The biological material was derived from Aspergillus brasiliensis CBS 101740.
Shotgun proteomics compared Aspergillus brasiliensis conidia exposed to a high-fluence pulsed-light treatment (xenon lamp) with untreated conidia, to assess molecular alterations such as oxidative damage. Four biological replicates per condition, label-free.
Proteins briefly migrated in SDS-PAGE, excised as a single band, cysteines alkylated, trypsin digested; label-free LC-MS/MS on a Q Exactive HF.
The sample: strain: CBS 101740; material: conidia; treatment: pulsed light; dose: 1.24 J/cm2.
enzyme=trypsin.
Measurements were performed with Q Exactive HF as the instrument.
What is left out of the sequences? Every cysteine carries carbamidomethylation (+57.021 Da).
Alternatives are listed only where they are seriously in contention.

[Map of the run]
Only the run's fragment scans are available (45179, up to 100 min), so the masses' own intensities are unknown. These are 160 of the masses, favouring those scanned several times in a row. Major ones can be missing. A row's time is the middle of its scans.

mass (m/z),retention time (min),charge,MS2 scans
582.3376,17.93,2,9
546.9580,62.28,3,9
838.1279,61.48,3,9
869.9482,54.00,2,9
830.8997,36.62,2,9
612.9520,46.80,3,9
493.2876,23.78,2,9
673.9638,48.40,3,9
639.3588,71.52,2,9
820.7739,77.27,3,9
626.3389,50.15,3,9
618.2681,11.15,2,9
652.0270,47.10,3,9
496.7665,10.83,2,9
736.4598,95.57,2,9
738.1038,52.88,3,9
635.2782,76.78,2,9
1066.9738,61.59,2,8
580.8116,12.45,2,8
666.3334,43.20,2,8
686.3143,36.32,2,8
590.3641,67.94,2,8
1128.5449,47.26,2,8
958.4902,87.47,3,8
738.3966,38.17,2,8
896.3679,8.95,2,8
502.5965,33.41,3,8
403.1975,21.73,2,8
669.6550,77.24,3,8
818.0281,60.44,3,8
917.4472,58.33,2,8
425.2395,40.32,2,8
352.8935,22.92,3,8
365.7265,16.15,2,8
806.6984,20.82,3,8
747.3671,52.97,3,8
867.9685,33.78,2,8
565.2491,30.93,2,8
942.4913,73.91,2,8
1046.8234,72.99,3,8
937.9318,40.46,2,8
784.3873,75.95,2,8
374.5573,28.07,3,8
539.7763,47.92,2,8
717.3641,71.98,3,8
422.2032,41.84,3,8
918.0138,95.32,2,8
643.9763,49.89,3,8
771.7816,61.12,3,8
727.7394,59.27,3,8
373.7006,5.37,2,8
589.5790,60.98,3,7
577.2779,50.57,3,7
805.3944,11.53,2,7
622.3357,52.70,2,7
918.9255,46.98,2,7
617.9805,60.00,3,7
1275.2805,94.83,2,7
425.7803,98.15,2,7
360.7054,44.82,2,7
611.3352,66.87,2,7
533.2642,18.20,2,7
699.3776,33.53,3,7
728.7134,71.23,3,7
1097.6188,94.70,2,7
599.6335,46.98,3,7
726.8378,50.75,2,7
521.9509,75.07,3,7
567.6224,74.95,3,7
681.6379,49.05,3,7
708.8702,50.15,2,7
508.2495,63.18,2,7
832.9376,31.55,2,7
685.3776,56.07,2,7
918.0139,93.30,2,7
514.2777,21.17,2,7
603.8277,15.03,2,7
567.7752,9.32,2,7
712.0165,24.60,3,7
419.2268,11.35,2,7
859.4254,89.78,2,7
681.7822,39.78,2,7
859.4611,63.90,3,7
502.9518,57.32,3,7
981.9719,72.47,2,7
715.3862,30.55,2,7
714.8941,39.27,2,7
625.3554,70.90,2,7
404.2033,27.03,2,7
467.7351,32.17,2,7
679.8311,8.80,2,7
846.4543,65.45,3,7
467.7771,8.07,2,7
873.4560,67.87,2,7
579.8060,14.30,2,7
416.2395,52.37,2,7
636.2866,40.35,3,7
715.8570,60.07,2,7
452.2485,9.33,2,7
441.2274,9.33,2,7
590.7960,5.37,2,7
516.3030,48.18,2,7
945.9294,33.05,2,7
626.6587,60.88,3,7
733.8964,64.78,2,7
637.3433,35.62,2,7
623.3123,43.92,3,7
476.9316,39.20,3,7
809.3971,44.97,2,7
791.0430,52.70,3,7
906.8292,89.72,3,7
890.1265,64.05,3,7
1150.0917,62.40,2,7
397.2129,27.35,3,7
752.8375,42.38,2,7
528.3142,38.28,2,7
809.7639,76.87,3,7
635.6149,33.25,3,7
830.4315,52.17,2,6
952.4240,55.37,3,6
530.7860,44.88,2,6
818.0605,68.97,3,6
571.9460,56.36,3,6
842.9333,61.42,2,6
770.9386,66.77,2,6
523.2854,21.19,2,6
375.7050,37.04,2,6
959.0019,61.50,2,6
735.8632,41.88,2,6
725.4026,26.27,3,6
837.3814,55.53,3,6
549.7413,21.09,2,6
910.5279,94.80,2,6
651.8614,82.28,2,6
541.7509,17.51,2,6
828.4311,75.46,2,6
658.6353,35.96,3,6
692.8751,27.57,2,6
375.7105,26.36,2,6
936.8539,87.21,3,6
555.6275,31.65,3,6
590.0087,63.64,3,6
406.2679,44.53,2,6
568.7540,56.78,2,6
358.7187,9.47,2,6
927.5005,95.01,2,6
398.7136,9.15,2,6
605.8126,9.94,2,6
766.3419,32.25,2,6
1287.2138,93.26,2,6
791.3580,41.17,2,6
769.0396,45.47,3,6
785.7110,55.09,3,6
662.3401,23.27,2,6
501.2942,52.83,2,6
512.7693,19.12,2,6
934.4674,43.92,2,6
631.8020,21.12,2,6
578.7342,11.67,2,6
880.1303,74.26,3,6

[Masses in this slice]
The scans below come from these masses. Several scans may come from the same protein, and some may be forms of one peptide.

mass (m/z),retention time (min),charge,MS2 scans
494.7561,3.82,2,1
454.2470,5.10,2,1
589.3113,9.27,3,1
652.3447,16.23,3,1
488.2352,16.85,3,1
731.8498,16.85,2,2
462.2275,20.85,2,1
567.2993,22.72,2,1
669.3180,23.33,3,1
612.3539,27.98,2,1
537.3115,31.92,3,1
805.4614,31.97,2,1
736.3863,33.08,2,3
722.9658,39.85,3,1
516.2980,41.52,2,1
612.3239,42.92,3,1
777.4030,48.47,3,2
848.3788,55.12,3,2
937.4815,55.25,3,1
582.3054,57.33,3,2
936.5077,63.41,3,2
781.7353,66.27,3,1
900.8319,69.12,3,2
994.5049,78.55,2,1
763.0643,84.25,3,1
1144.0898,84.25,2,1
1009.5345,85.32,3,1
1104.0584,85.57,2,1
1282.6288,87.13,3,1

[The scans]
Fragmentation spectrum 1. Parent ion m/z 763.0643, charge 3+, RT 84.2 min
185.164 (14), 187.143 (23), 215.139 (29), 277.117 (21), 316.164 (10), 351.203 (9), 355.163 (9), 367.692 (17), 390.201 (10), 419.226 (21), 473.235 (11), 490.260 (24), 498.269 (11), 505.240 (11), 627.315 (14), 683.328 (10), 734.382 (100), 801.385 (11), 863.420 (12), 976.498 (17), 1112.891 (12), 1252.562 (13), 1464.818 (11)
Peak annotations:
- a2, 187.143
- b2, 215.139
- internal FE, 277.117
- internal PFA, 316.164
- internal PPGV, 351.203
- y7 2+, 367.692
- internal FEL, 390.201
- y4, 419.226
- y5-NH3, 473.235
- y5, 490.260
- internal PPGVF, 498.269
- internal PPGVFE, 627.315
- y7, 734.382
- y8, 863.420
- y9, 976.498
Peptide: TILWNGPPGVFELEPFANGTK, probability 90%
Protein: Phosphoglycerate kinase (ASPBRDRAFT_121608, A0A1L9UQT3)

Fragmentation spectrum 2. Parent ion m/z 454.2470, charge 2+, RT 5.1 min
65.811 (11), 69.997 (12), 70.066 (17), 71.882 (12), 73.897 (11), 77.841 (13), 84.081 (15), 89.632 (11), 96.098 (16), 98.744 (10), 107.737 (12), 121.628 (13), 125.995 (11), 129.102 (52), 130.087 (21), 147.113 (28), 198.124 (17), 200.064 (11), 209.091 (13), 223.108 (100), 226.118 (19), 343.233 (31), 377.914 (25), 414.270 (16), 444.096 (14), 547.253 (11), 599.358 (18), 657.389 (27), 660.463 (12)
Peak annotations:
- P immonium, 70.066
- K-NH3 immonium, 84.081
- y1-H2O, 129.102
- y1-NH3, 130.087
- y1, 147.113
- a2, 223.108
- y3, 343.233
- y4, 414.270
- b5-H2O, 547.253
- y6, 657.389
Peptide: SYDKAPVK, probability 85%
Protein: Eukaryotic translation initiation factor 3 subunit D (ASPBRDRAFT_198517, A0A1L9UB42)

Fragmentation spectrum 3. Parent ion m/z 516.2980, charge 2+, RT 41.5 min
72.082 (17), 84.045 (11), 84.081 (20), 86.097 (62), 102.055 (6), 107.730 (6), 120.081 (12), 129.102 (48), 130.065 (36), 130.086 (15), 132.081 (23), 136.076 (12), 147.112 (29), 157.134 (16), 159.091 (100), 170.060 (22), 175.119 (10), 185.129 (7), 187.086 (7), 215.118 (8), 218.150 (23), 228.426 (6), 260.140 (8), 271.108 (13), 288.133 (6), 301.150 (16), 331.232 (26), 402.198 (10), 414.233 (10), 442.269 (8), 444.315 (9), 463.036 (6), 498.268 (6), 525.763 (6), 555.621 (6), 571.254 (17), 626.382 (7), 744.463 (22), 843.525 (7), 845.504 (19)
Peak annotations:
- Q-NH3 immonium, 84.045
- K-NH3 immonium, 84.081
- L/I immonium, 86.097
- y1-H2O, 129.102
- y1-NH3, 130.086
- y1, 147.112
- internal AI-CO, 157.134
- W immonium, 159.091
- internal AI, 185.129
- y2, 218.150
- a2, 260.140
- b2, 288.133
- internal TQA, 301.150
- y3, 331.232
- internal TTQA, 402.198
- internal TQAI, 414.233
- y4, 444.315
- b5-NH3, 571.254
- y6-NH3, 626.382
- y7, 744.463
- y8, 845.504
Peptide: WTTQAILAK, probability 99%
Protein: Eukaryotic translation initiation factor 3 subunit D (ASPBRDRAFT_198517, A0A1L9UB42)

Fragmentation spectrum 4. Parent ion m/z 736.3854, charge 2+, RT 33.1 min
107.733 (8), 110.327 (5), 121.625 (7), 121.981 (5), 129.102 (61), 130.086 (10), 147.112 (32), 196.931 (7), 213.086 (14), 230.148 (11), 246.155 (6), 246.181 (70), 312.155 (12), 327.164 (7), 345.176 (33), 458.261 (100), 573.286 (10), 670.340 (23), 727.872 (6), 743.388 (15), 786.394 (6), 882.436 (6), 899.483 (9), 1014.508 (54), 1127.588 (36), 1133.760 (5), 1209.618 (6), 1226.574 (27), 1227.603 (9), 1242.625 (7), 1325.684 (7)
Peak annotations:
- y1-H2O, 129.102
- y1-NH3, 130.086
- y1, 147.112
- internal DP, 213.086
- b2, 230.148
- y2, 246.181
- internal PDV, 312.155
- b3-H2O, 327.164
- b3, 345.176
- y4, 458.261
- y5, 573.286
- precursor-NH3 2+, 727.872
- y7, 743.388
- b8, 786.394
- b9, 899.483
- b10, 1014.508
- y11, 1127.588
- b12, 1226.574
- y12, 1242.625
Peptide: KTDPSSLGIDPDVK, probability 99%
Protein: Carboxypeptidase (ASPBRDRAFT_148929, A0A1L9UNY5)

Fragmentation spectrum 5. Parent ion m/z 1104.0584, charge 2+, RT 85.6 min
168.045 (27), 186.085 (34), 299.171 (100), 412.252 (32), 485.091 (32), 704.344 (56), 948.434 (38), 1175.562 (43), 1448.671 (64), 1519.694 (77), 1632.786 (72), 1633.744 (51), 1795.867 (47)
Peak annotations:
- b2, 186.085
- b3, 299.171
- b4, 412.252
- y6, 704.344
- y8, 948.434
- y10, 1175.562
- y12, 1448.671
- y13, 1519.694
- y14, 1632.786
- y15, 1795.867
Peptide: NALLYLACINLEDLSEAER, probability 99%
Protein: PCI domain-containing protein (ASPBRDRAFT_194194, A0A1L9UNM1)

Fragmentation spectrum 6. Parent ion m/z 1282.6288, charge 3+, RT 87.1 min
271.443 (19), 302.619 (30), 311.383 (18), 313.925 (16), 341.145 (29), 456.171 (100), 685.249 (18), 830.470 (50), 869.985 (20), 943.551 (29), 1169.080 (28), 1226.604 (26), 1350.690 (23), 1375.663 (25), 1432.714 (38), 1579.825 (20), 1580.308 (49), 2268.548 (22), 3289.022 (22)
Peak annotations:
- internal PEN, 341.145
- b4, 456.171
- y8, 830.470
- y9, 943.551
- y23 2+, 1169.080
- y24 2+, 1226.604
- y12, 1350.690
- b12-NH3, 1375.663
- y27 2+, 1432.714
- y30 2+, 1580.308
Peptide: NDPENDPVVLWLN[Deamidated]GGPGCSSLTGLFMELGPSSINKK with an M+2 precursor, probability 60%
Protein: Carboxypeptidase (ASPBRDRAFT_148929, A0A1L9UNY5), if the peptide is right

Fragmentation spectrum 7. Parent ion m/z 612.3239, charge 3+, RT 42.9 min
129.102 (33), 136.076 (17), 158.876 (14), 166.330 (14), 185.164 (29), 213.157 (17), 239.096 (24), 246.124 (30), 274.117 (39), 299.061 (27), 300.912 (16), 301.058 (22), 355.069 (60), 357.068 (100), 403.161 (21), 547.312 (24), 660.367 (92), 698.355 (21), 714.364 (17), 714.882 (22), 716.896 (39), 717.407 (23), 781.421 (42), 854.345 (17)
Peak annotations:
- a2, 246.124
- b2, 274.117
- b3, 403.161
- y9 2+, 547.312
- y11 2+, 660.367
- y12 2+, 716.896
- y13 2+, 781.421
Peptide: SWELPEHRPNLTLSR, probability 90%
Protein: NADH dehydrogenase [ubiquinone] 1 alpha subcomplex subunit (ASPBRDRAFT_199111, A0A1L9UAT9)

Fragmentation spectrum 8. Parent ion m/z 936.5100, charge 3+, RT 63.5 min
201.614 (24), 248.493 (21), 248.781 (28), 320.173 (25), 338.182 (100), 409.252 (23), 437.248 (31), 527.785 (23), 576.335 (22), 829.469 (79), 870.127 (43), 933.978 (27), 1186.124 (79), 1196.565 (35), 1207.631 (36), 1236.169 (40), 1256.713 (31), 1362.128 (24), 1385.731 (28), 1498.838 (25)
Peak annotations:
- b3-H2O, 320.173
- b3, 338.182
- a4, 409.252
- b4, 437.248
- y11-NH3 2+, 527.785
- y6, 576.335
- y9, 829.469
- y25 2+, 1186.124
- b13, 1196.565
- y13, 1256.713
- y14, 1385.731
- y15, 1498.838
Peptide: LSHVSTGGGASLELLEGKELPGVAALSSK, probability 60%
Protein: Phosphoglycerate kinase (ASPBRDRAFT_121608, A0A1L9UQT3), if the peptide is right

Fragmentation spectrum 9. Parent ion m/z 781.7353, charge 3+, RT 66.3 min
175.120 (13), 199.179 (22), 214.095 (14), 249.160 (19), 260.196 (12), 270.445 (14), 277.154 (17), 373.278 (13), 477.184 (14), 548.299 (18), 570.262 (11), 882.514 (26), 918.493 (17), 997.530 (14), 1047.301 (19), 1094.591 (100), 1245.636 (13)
Peak annotations:
- y1, 175.120
- a2, 249.160
- b2, 277.154
- y8, 882.514
- y10, 1094.591
Peptide: IYAENPDQGFIPDSGTLLHVR with an M+1 precursor, probability 90%
Protein: Lipoyl-binding domain-containing protein (ASPBRDRAFT_42219, A0A1L9ULN3)

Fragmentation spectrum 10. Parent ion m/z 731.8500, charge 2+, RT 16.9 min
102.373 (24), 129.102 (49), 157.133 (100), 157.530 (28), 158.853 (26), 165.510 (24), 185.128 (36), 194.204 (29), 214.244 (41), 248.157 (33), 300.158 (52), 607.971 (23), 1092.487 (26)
Peak annotations:
- y1-H2O, 129.102
- a2, 157.133
- b2, 185.128
- y2, 248.157
- b3, 300.158
- y9, 1092.487
Peptide: ALDADEEEDKVTK, probability 90%
Protein: Eukaryotic translation initiation factor 3 subunit D (ASPBRDRAFT_198517, A0A1L9UB42)

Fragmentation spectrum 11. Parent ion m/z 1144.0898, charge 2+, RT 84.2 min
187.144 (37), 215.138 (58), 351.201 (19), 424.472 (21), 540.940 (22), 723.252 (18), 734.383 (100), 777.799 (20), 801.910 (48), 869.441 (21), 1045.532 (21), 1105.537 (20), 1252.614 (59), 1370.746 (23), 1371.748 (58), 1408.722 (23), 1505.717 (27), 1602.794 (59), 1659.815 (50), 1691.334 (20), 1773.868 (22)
Peak annotations:
- a2, 187.144
- b2, 215.138
- internal PPGV, 351.201
- y7, 734.383
- y15 2+, 801.910
- y10, 1105.537
- y11, 1252.614
- y13, 1408.722
- y15, 1602.794
- y16, 1659.815
- y17, 1773.868
Peptide: TILWNGPPGVFELEPFANGTK, probability 90%
Protein: Phosphoglycerate kinase (ASPBRDRAFT_121608, A0A1L9UQT3)

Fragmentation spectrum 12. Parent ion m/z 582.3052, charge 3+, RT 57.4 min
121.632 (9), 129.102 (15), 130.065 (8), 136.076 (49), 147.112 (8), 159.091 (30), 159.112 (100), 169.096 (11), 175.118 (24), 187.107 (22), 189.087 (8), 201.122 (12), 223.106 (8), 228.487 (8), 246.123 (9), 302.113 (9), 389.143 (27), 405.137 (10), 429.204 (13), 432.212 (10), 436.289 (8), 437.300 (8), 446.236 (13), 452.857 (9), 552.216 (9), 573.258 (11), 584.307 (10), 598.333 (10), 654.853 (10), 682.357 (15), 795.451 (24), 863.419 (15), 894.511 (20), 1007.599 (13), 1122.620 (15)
Peak annotations:
- y1-H2O, 129.102
- Y immonium, 136.076
- y1, 147.112
- W immonium, 159.091
- a2, 159.112
- b2-H2O, 169.096
- b2, 187.107
- internal WD, 302.113
- internal SWD, 389.143
- y4-NH3, 429.204
- y4, 446.236
- y11 2+, 654.853
- y6, 682.357
- y7, 795.451
- y8, 894.511
- y9, 1007.599
- y10, 1122.620
Peptide: SVYSWDIVIVHQGNK, probability 99%
Protein: Eukaryotic translation initiation factor 3 subunit D (ASPBRDRAFT_198517, A0A1L9UB42)

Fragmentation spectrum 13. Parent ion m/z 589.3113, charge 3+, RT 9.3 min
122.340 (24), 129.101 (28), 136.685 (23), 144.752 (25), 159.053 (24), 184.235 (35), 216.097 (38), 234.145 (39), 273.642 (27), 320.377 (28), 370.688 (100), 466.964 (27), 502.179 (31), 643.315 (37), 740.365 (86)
Peak annotations:
- y6 2+, 370.688
- y5, 643.315
- y6, 740.365
Peptide: NKIQDKEGIPPDQQR, probability 60%
Protein: a variant or close relative of Ubiquitin-like domain-containing protein (ASPBRDRAFT_117870, A0A1L9UX45), if the peptide is right

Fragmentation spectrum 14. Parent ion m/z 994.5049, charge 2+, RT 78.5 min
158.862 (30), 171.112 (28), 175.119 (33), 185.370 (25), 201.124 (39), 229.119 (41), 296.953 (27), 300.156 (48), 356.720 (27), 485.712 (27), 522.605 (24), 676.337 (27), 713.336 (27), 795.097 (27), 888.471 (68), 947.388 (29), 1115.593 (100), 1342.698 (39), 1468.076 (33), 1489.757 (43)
Peak annotations:
- internal GI, 171.112
- y1, 175.119
- a2, 201.124
- b2, 229.119
- b3, 300.156
- y8, 888.471
- y10, 1115.593
- y13, 1489.757
Peptide: DLAAQM[Oxidation]NLNLSNGWGIVR, probability 90%
Protein: Eukaryotic translation initiation factor 3 subunit D (ASPBRDRAFT_198517, A0A1L9UB42)

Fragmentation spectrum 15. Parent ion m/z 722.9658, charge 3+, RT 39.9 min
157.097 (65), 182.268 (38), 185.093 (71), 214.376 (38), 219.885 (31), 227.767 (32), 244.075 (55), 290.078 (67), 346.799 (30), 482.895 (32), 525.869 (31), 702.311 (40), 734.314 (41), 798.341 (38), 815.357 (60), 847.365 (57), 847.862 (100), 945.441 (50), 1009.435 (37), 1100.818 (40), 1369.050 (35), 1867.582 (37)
Peak annotations:
- b2, 290.078
- y13 2+, 734.314
- y15 2+, 847.365
- y15 2+ 13C, 847.862
- y8-CH4SO, 945.441
- y8, 1009.435
Peptide: ECPSPECGAGIFM[Oxidation]AAM[Oxidation]HNR, probability 40%
Protein: Ubiquitin-like domain-containing protein (ASPBRDRAFT_117870, A0A1L9UX45), if the peptide is right

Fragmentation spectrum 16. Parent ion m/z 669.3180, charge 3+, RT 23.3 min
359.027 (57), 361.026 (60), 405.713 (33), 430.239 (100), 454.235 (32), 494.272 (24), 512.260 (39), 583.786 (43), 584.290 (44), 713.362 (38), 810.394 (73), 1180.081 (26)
Peak annotations:
- y8 2+, 405.713
- y4, 430.239
- y9 2+, 454.235
- b5, 494.272
- y7, 713.362
- y8, 810.394
Peptide: GTHVVSCSVDGPPPADPSAR, probability 90%
Protein: Sm protein B (ASPBRDRAFT_44216, A0A1L9UHW6)

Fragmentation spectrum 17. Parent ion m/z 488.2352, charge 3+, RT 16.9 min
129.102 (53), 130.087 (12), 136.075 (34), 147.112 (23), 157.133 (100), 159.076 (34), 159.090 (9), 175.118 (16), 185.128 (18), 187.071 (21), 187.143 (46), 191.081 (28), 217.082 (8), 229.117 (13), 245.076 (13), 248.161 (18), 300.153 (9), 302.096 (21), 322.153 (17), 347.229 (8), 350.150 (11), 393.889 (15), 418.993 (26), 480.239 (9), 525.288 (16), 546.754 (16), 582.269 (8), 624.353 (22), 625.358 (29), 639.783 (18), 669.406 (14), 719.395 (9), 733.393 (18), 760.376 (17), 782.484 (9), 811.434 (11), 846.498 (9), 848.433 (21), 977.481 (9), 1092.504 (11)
The same neutral mass as scan 10, at another charge and at about the same time. Shared peaks include scan 10's b2, b3, y2 and y9.
Peak annotations:
- y1-H2O, 129.102
- y1-NH3, 130.087
- y1, 147.112
- a2, 157.133
- b2, 185.128
- y2, 248.161
- b3, 300.153
- internal DAD, 302.096
- y3, 347.229
- y8-H2O 2+, 480.239
- y9 2+, 546.754
- y10 2+, 582.269
- y11 2+, 639.783
- y6, 719.395
- y7, 848.433
- y8, 977.481
- y9, 1092.504
Peptide: ALDADEEEDKVTK, probability 99%
Protein: Eukaryotic translation initiation factor 3 subunit D (ASPBRDRAFT_198517, A0A1L9UB42)

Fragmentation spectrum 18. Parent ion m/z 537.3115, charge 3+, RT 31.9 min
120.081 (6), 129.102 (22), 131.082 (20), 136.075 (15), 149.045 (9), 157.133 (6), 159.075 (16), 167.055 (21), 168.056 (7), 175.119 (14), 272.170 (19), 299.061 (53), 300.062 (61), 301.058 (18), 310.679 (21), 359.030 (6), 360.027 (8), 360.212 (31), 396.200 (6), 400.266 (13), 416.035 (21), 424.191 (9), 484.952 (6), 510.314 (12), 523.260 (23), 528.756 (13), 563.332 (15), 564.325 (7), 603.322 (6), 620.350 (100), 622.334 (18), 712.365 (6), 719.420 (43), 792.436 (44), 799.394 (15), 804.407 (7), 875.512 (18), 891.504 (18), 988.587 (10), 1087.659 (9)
Peak annotations:
- a2, 131.082
- Y immonium, 136.075
- b2, 159.075
- y1, 175.119
- y2, 272.170
- y5 2+, 310.679
- y6 2+, 360.212
- a5, 396.200
- y3, 400.266
- b5, 424.191
- b6, 523.260
- y4, 563.332
- y5-NH3, 603.322
- y5, 620.350
- b7, 622.334
- y6, 719.420
- b9, 792.436
- y8, 875.512
- b10, 891.504
- y9, 988.587
- y10, 1087.659
Peptide: SAAGHVVLGVVGYKPR, probability 99%
Protein: Eukaryotic translation initiation factor 3 subunit D (ASPBRDRAFT_198517, A0A1L9UB42)

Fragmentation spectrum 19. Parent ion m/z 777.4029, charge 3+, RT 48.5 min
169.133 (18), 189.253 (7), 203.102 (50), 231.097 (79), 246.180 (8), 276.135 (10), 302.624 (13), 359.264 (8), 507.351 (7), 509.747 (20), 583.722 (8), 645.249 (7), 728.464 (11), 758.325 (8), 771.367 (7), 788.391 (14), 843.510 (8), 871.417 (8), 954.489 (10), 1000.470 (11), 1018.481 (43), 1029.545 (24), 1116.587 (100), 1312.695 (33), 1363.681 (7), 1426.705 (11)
Peak annotations:
- a2, 203.102
- b2, 231.097
- y2, 246.180
- internal M[Oxidation]K, 276.135
- y3, 359.264
- b9 2+, 509.747
- y6, 728.464
- b7-H2O, 758.325
- b9-CH4SO, 954.489
- b9-H2O, 1000.470
- b9, 1018.481
- y9, 1029.545
- y10, 1116.587
- y12, 1312.695
Peptide: TEVDAIM[Oxidation]KNPVSGEDQQLLVK, probability 90%
Protein: Eukaryotic translation initiation factor 3 subunit D (ASPBRDRAFT_198517, A0A1L9UB42)

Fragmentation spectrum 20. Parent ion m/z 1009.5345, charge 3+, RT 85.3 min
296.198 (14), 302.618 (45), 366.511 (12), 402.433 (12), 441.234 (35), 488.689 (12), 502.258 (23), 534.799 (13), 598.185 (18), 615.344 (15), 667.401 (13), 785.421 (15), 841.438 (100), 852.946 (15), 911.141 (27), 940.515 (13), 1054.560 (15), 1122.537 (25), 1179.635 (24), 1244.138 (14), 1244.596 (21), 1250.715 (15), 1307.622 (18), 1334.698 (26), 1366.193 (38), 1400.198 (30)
Peak annotations: -
Peptide: unassigned

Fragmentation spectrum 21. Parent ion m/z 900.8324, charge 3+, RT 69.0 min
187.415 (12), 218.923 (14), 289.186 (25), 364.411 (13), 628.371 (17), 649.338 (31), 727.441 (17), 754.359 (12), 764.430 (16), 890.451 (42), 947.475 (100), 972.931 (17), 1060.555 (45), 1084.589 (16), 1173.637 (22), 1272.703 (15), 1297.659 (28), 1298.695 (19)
Peak annotations:
- y3, 289.186
- b6, 628.371
- b14-H2O 2+, 649.338
- b7, 727.441
- b16 2+, 764.430
- y10, 890.451
- y11, 947.475
- y12, 1060.555
- b11, 1084.589
- y13, 1173.637
- y14, 1272.703
- b14-H2O, 1297.659
Peptide: KTLDAVVSAAQSGSIVIIGGGDTATVAAK, probability 90%
Protein: Phosphoglycerate kinase (ASPBRDRAFT_121608, A0A1L9UQT3)

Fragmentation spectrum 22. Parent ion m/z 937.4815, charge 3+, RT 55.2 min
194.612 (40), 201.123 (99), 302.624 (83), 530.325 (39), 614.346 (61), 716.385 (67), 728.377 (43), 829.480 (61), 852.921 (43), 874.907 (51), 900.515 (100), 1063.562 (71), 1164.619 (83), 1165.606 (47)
Peak annotations:
- b2, 201.123
- y5, 530.325
- b6, 614.346
- y7, 716.385
- b7, 728.377
- y8, 829.480
- y9, 900.515
- y10, 1063.562
- y11, 1164.619
Peptide: SLADKVNKPESQDAYTYALADVANVK, probability 90%
Protein: PCI domain-containing protein (ASPBRDRAFT_194194, A0A1L9UNM1)

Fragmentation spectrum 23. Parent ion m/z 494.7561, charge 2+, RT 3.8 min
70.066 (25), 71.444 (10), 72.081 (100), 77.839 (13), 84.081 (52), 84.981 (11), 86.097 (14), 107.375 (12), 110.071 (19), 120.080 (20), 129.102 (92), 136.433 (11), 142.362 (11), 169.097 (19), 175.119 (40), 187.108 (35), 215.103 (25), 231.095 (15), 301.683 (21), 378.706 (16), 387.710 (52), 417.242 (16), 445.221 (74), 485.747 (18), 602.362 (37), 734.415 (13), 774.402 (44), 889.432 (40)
Peak annotations:
- V immonium, 72.081
- K-NH3 immonium, 84.081
- L/I immonium, 86.097
- y1, 175.119
- a2, 187.108
- b2, 215.103
- y5 2+, 301.683
- y7-H2O 2+, 378.706
- y7 2+, 387.710
- y3, 417.242
- y8 2+, 445.221
- precursor-H2O 2+, 485.747
- y5, 602.362
- y7, 774.402
- y8, 889.432
Peptide: VDGDGKIER, probability 85%
Protein: Ubiquitin-like domain-containing protein (ASPBRDRAFT_117870, A0A1L9UX45)

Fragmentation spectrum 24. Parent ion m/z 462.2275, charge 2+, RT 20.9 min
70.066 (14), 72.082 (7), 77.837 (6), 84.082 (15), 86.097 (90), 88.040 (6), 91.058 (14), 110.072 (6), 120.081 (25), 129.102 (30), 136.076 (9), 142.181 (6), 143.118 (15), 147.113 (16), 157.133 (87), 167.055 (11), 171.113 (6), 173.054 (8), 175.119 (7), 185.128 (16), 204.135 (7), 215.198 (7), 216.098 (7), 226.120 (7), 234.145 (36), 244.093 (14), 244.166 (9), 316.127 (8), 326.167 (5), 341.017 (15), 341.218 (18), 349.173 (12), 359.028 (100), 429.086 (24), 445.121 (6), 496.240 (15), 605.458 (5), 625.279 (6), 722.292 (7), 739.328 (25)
Peak annotations:
- K-NH3 immonium, 84.082
- L/I immonium, 86.097
- D immonium, 88.040
- F immonium, 120.081
- y1-H2O, 129.102
- y1, 147.113
- a2, 157.133
- b2, 185.128
- internal NE-CO, 216.098
- y2, 234.145
- internal NE, 244.093
- y3, 349.173
- y4, 496.240
- y5, 625.279
- y6, 739.328
Peptide: ALNEFDSK, probability 99%
Protein: Eukaryotic translation initiation factor 3 subunit D (ASPBRDRAFT_198517, A0A1L9UB42)

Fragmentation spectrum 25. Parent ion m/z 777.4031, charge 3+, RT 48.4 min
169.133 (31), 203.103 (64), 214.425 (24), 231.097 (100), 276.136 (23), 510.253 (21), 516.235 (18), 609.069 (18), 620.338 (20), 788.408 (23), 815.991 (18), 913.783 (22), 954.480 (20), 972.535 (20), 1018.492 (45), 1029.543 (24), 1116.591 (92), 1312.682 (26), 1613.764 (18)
Same precursor as scan 19 and at about the same time. The peaks in common include scan 19's b2, b9, y9 and y10.
Peak annotations:
- a2, 203.103
- b2, 231.097
- internal M[Oxidation]K, 276.136
- b5, 516.235
- y8, 972.535
- b9, 1018.492
- y9, 1029.543
- y10, 1116.591
Peptide: TEVDAIM[Oxidation]KNPVSGEDQQLLVK, probability 90%
Protein: Eukaryotic translation initiation factor 3 subunit D (ASPBRDRAFT_198517, A0A1L9UB42)

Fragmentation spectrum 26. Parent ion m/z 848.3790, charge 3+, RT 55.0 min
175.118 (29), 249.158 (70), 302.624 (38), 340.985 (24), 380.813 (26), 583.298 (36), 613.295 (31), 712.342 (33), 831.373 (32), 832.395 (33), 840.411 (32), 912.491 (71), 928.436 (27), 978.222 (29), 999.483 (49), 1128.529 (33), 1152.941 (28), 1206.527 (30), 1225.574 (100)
Peak annotations:
- y1, 175.118
- a2, 249.158
- y4, 583.298
- y10 2+, 613.295
- y5, 712.342
- b8, 831.373
- b9, 928.436
- y8, 999.483
- y9, 1128.529
- y21-H2O 2+, 1206.527
- y10, 1225.574
Peptide: LYGGGHM[Oxidation]VPM[Oxidation]DQPESSLEFFNR, probability 90%
Protein: Carboxypeptidase (ASPBRDRAFT_148929, A0A1L9UNY5)

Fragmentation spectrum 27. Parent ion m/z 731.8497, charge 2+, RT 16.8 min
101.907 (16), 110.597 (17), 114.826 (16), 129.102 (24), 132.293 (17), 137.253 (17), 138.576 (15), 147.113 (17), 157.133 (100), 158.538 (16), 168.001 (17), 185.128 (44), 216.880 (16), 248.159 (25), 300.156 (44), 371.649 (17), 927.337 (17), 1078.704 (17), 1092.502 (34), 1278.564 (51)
The same precursor as scan 10 and at about the same time. The peaks in common include scan 10's b2, b3, y2 and y9.
Peak annotations:
- y1-H2O, 129.102
- y1, 147.113
- a2, 157.133
- b2, 185.128
- y2, 248.159
- b3, 300.156
- y9, 1092.502
- y11, 1278.564
Peptide: ALDADEEEDKVTK, probability 90%
Protein: Eukaryotic translation initiation factor 3 subunit D (ASPBRDRAFT_198517, A0A1L9UB42)

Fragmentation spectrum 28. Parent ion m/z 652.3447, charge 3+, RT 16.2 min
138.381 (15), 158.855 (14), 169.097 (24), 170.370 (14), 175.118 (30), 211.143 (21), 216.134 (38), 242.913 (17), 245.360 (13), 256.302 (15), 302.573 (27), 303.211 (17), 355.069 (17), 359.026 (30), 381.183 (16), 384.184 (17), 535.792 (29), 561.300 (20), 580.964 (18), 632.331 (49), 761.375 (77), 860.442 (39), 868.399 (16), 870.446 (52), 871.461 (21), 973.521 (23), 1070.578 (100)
Peak annotations:
- internal PA, 169.097
- y1, 175.118
- internal PL, 211.143
- b2, 216.134
- y2, 303.211
- internal TNAP, 384.184
- y9 2+, 535.792
- y4, 561.300
- y5, 632.331
- y6, 761.375
- y7, 860.442
- y17 2+, 870.446
- y8, 973.521
- y9, 1070.578
Peptide: SKPAAGSTNAPLVEAEEKR, probability 99%
Protein: Sm protein B (ASPBRDRAFT_44216, A0A1L9UHW6)

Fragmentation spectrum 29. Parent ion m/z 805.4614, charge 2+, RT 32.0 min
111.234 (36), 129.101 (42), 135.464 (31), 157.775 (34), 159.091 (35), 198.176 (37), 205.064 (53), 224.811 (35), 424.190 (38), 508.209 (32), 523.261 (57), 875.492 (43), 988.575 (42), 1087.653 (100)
Same neutral mass as scan 18, in a different charge state and at about the same time. The peaks in common include scan 18's b5, b6, y9 and y10.
Peak annotations:
- b5, 424.190
- b6, 523.261
- y9, 988.575
- y10, 1087.653
Peptide: SAAGHVVLGVVGYKPR, probability 60%
Protein: Eukaryotic translation initiation factor 3 subunit D (ASPBRDRAFT_198517, A0A1L9UB42), if the peptide is right

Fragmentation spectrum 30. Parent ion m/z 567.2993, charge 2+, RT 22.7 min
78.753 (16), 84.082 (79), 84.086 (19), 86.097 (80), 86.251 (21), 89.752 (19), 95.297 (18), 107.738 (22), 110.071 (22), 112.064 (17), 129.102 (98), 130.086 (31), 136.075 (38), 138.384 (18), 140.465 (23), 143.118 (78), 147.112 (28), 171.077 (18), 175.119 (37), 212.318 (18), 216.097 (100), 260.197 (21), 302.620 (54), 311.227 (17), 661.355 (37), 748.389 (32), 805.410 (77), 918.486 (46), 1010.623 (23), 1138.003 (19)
Peak annotations:
- L/I immonium, 86.097
- y1, 175.119
- b2, 216.097
- y6, 661.355
- y7, 748.389
- y8, 805.410
- y9, 918.486
Peptide: TNLGSLQTGSR, probability 99%
Protein: Riboflavin synthase (ASPBRDRAFT_66730, A0A1L9UGE1)

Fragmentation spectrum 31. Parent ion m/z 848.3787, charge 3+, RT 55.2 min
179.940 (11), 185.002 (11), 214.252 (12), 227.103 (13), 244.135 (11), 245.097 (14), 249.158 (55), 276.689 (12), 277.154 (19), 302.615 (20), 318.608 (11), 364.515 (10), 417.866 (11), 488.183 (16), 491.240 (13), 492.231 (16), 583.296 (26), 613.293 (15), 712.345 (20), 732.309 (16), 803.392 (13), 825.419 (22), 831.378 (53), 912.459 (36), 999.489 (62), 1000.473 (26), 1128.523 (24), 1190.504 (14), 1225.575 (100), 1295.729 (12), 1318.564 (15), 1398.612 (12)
Same precursor as scan 26 and at about the same time. The peaks in common include that scan's b8, y4, y5, y8, y9, y10 and y10 2+.
Peak annotations:
- internal PE, 227.103
- a2, 249.158
- b2, 277.154
- y8-H2O 2+, 491.240
- y4, 583.296
- y10 2+, 613.293
- y5, 712.345
- b7, 732.309
- y6, 825.419
- b8, 831.378
- y7, 912.459
- y8, 999.489
- y9, 1128.523
- b11, 1190.504
- y10, 1225.575
- b12, 1318.564
Peptide: LYGGGHM[Oxidation]VPM[Oxidation]DQPESSLEFFNR, probability 99%
Protein: Carboxypeptidase (ASPBRDRAFT_148929, A0A1L9UNY5)

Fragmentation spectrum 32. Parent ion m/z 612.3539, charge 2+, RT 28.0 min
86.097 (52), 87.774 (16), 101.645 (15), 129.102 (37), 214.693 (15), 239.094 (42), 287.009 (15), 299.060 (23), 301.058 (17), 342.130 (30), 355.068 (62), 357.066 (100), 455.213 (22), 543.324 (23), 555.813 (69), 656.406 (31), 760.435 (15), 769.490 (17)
Peak annotations:
- L/I immonium, 86.097
- y1-H2O, 129.102
- internal PDE, 342.130
- b4, 455.213
- y5, 543.324
- y10 2+, 555.813
- y6, 656.406
- y7, 769.490
Peptide: LPDEILGPNKK, probability 90%
Protein: Fructose-1,6-bisphosphatase (ASPBRDRAFT_126596, A0A1L9UH61)

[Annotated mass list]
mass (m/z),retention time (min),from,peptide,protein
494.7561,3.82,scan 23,VDGDGKIER,Ubiquitin-like domain-containing protein (A0A1L9UX45)
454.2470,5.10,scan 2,SYDKAPVK,Eukaryotic translation initiation factor 3 subunit D (A0A1L9UB42)
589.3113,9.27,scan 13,NKIQDKEGIPPDQQR (uncertain),"a variant or close relative of Ubiquitin-like domain-containing protein (A0A1L9UX45), if the peptide is right"
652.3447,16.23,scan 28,SKPAAGSTNAPLVEAEEKR,Sm protein B (A0A1L9UHW6)
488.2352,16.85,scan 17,ALDADEEEDKVTK,Eukaryotic translation initiation factor 3 subunit D (A0A1L9UB42)
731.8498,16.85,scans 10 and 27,ALDADEEEDKVTK,Eukaryotic translation initiation factor 3 subunit D (A0A1L9UB42)
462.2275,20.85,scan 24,ALNEFDSK,Eukaryotic translation initiation factor 3 subunit D (A0A1L9UB42)
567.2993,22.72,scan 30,TNLGSLQTGSR,Riboflavin synthase (A0A1L9UGE1)
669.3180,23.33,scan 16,GTHVVSCSVDGPPPADPSAR,Sm protein B (A0A1L9UHW6)
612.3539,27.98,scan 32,LPDEILGPNKK,"Fructose-1,6-bisphosphatase (A0A1L9UH61)"
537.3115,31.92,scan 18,SAAGHVVLGVVGYKPR,Eukaryotic translation initiation factor 3 subunit D (A0A1L9UB42)
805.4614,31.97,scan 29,SAAGHVVLGVVGYKPR (uncertain),"Eukaryotic translation initiation factor 3 subunit D (A0A1L9UB42), if the peptide is right"
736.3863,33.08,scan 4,KTDPSSLGIDPDVK,Carboxypeptidase (A0A1L9UNY5)
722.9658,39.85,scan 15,ECPSPECGAGIFM[Oxidation]AAM[Oxidation]HNR (only a guess),"Ubiquitin-like domain-containing protein (A0A1L9UX45), if the peptide is right"
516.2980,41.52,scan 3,WTTQAILAK,Eukaryotic translation initiation factor 3 subunit D (A0A1L9UB42)
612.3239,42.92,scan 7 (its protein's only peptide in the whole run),SWELPEHRPNLTLSR,NADH dehydrogenase [ubiquinone] 1 alpha subcomplex subunit (A0A1L9UAT9) (rests on one peptide)
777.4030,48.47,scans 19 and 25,TEVDAIM[Oxidation]KNPVSGEDQQLLVK,Eukaryotic translation initiation factor 3 subunit D (A0A1L9UB42)
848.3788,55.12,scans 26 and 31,LYGGGHM[Oxidation]VPM[Oxidation]DQPESSLEFFNR,Carboxypeptidase (A0A1L9UNY5)
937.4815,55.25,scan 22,SLADKVNKPESQDAYTYALADVANVK,PCI domain-containing protein (A0A1L9UNM1)
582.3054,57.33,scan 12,SVYSWDIVIVHQGNK,Eukaryotic translation initiation factor 3 subunit D (A0A1L9UB42)
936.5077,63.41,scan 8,LSHVSTGGGASLELLEGKELPGVAALSSK (uncertain),"Phosphoglycerate kinase (A0A1L9UQT3), if the peptide is right"
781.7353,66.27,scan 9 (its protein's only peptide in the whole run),IYAENPDQGFIPDSGTLLHVR with an M+1 precursor,Lipoyl-binding domain-containing protein (A0A1L9ULN3) (rests on one peptide)
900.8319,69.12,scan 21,KTLDAVVSAAQSGSIVIIGGGDTATVAAK,Phosphoglycerate kinase (A0A1L9UQT3)
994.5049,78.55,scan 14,DLAAQM[Oxidation]NLNLSNGWGIVR,Eukaryotic translation initiation factor 3 subunit D (A0A1L9UB42)
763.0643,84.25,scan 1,TILWNGPPGVFELEPFANGTK,Phosphoglycerate kinase (A0A1L9UQT3)
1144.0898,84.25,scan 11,TILWNGPPGVFELEPFANGTK,Phosphoglycerate kinase (A0A1L9UQT3)
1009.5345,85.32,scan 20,unknown,-
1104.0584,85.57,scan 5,NALLYLACINLEDLSEAER,PCI domain-containing protein (A0A1L9UNM1)
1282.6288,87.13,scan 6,NDPENDPVVLWLN[Deamidated]GGPGCSSLTGLFMELGPSSINKK with an M+2 precursor (uncertain),"Carboxypeptidase (A0A1L9UNY5), if the peptide is right"

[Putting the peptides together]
- Scans 1, 11 and 21: 2 peptides of Phosphoglycerate kinase (ASPBRDRAFT_121608, A0A1L9UQT3). These scans cover residues 333-382 of its 417 residues. Scan 8 may belong here too.
- Scans 2, 3, 10, 12, 14, 17, 18, 19, 24, 25 and 27: 8 peptides of Eukaryotic translation initiation factor 3 subunit D (ASPBRDRAFT_198517, A0A1L9UB42). These scans cover residues 221-228, 279-293, 405-433, 469-477, 493-526 and 534-546 of its 591 residues. Scan 29 may belong here too.
- Scans 4, 26 and 31: 2 peptides of Carboxypeptidase (ASPBRDRAFT_148929, A0A1L9UNY5). These scans cover residues 139-152 and 529-550 of its 557 residues. Scan 6 may belong here too.
- Scans 5 and 22: 2 peptides of PCI domain-containing protein (ASPBRDRAFT_194194, A0A1L9UNM1). These scans cover residues 100-125 and 179-197 of its 381 residues.
- Scans 16 and 28: 2 peptides of Sm protein B (ASPBRDRAFT_44216, A0A1L9UHW6). These scans cover residues 55-73 and 82-101 of its 220 residues.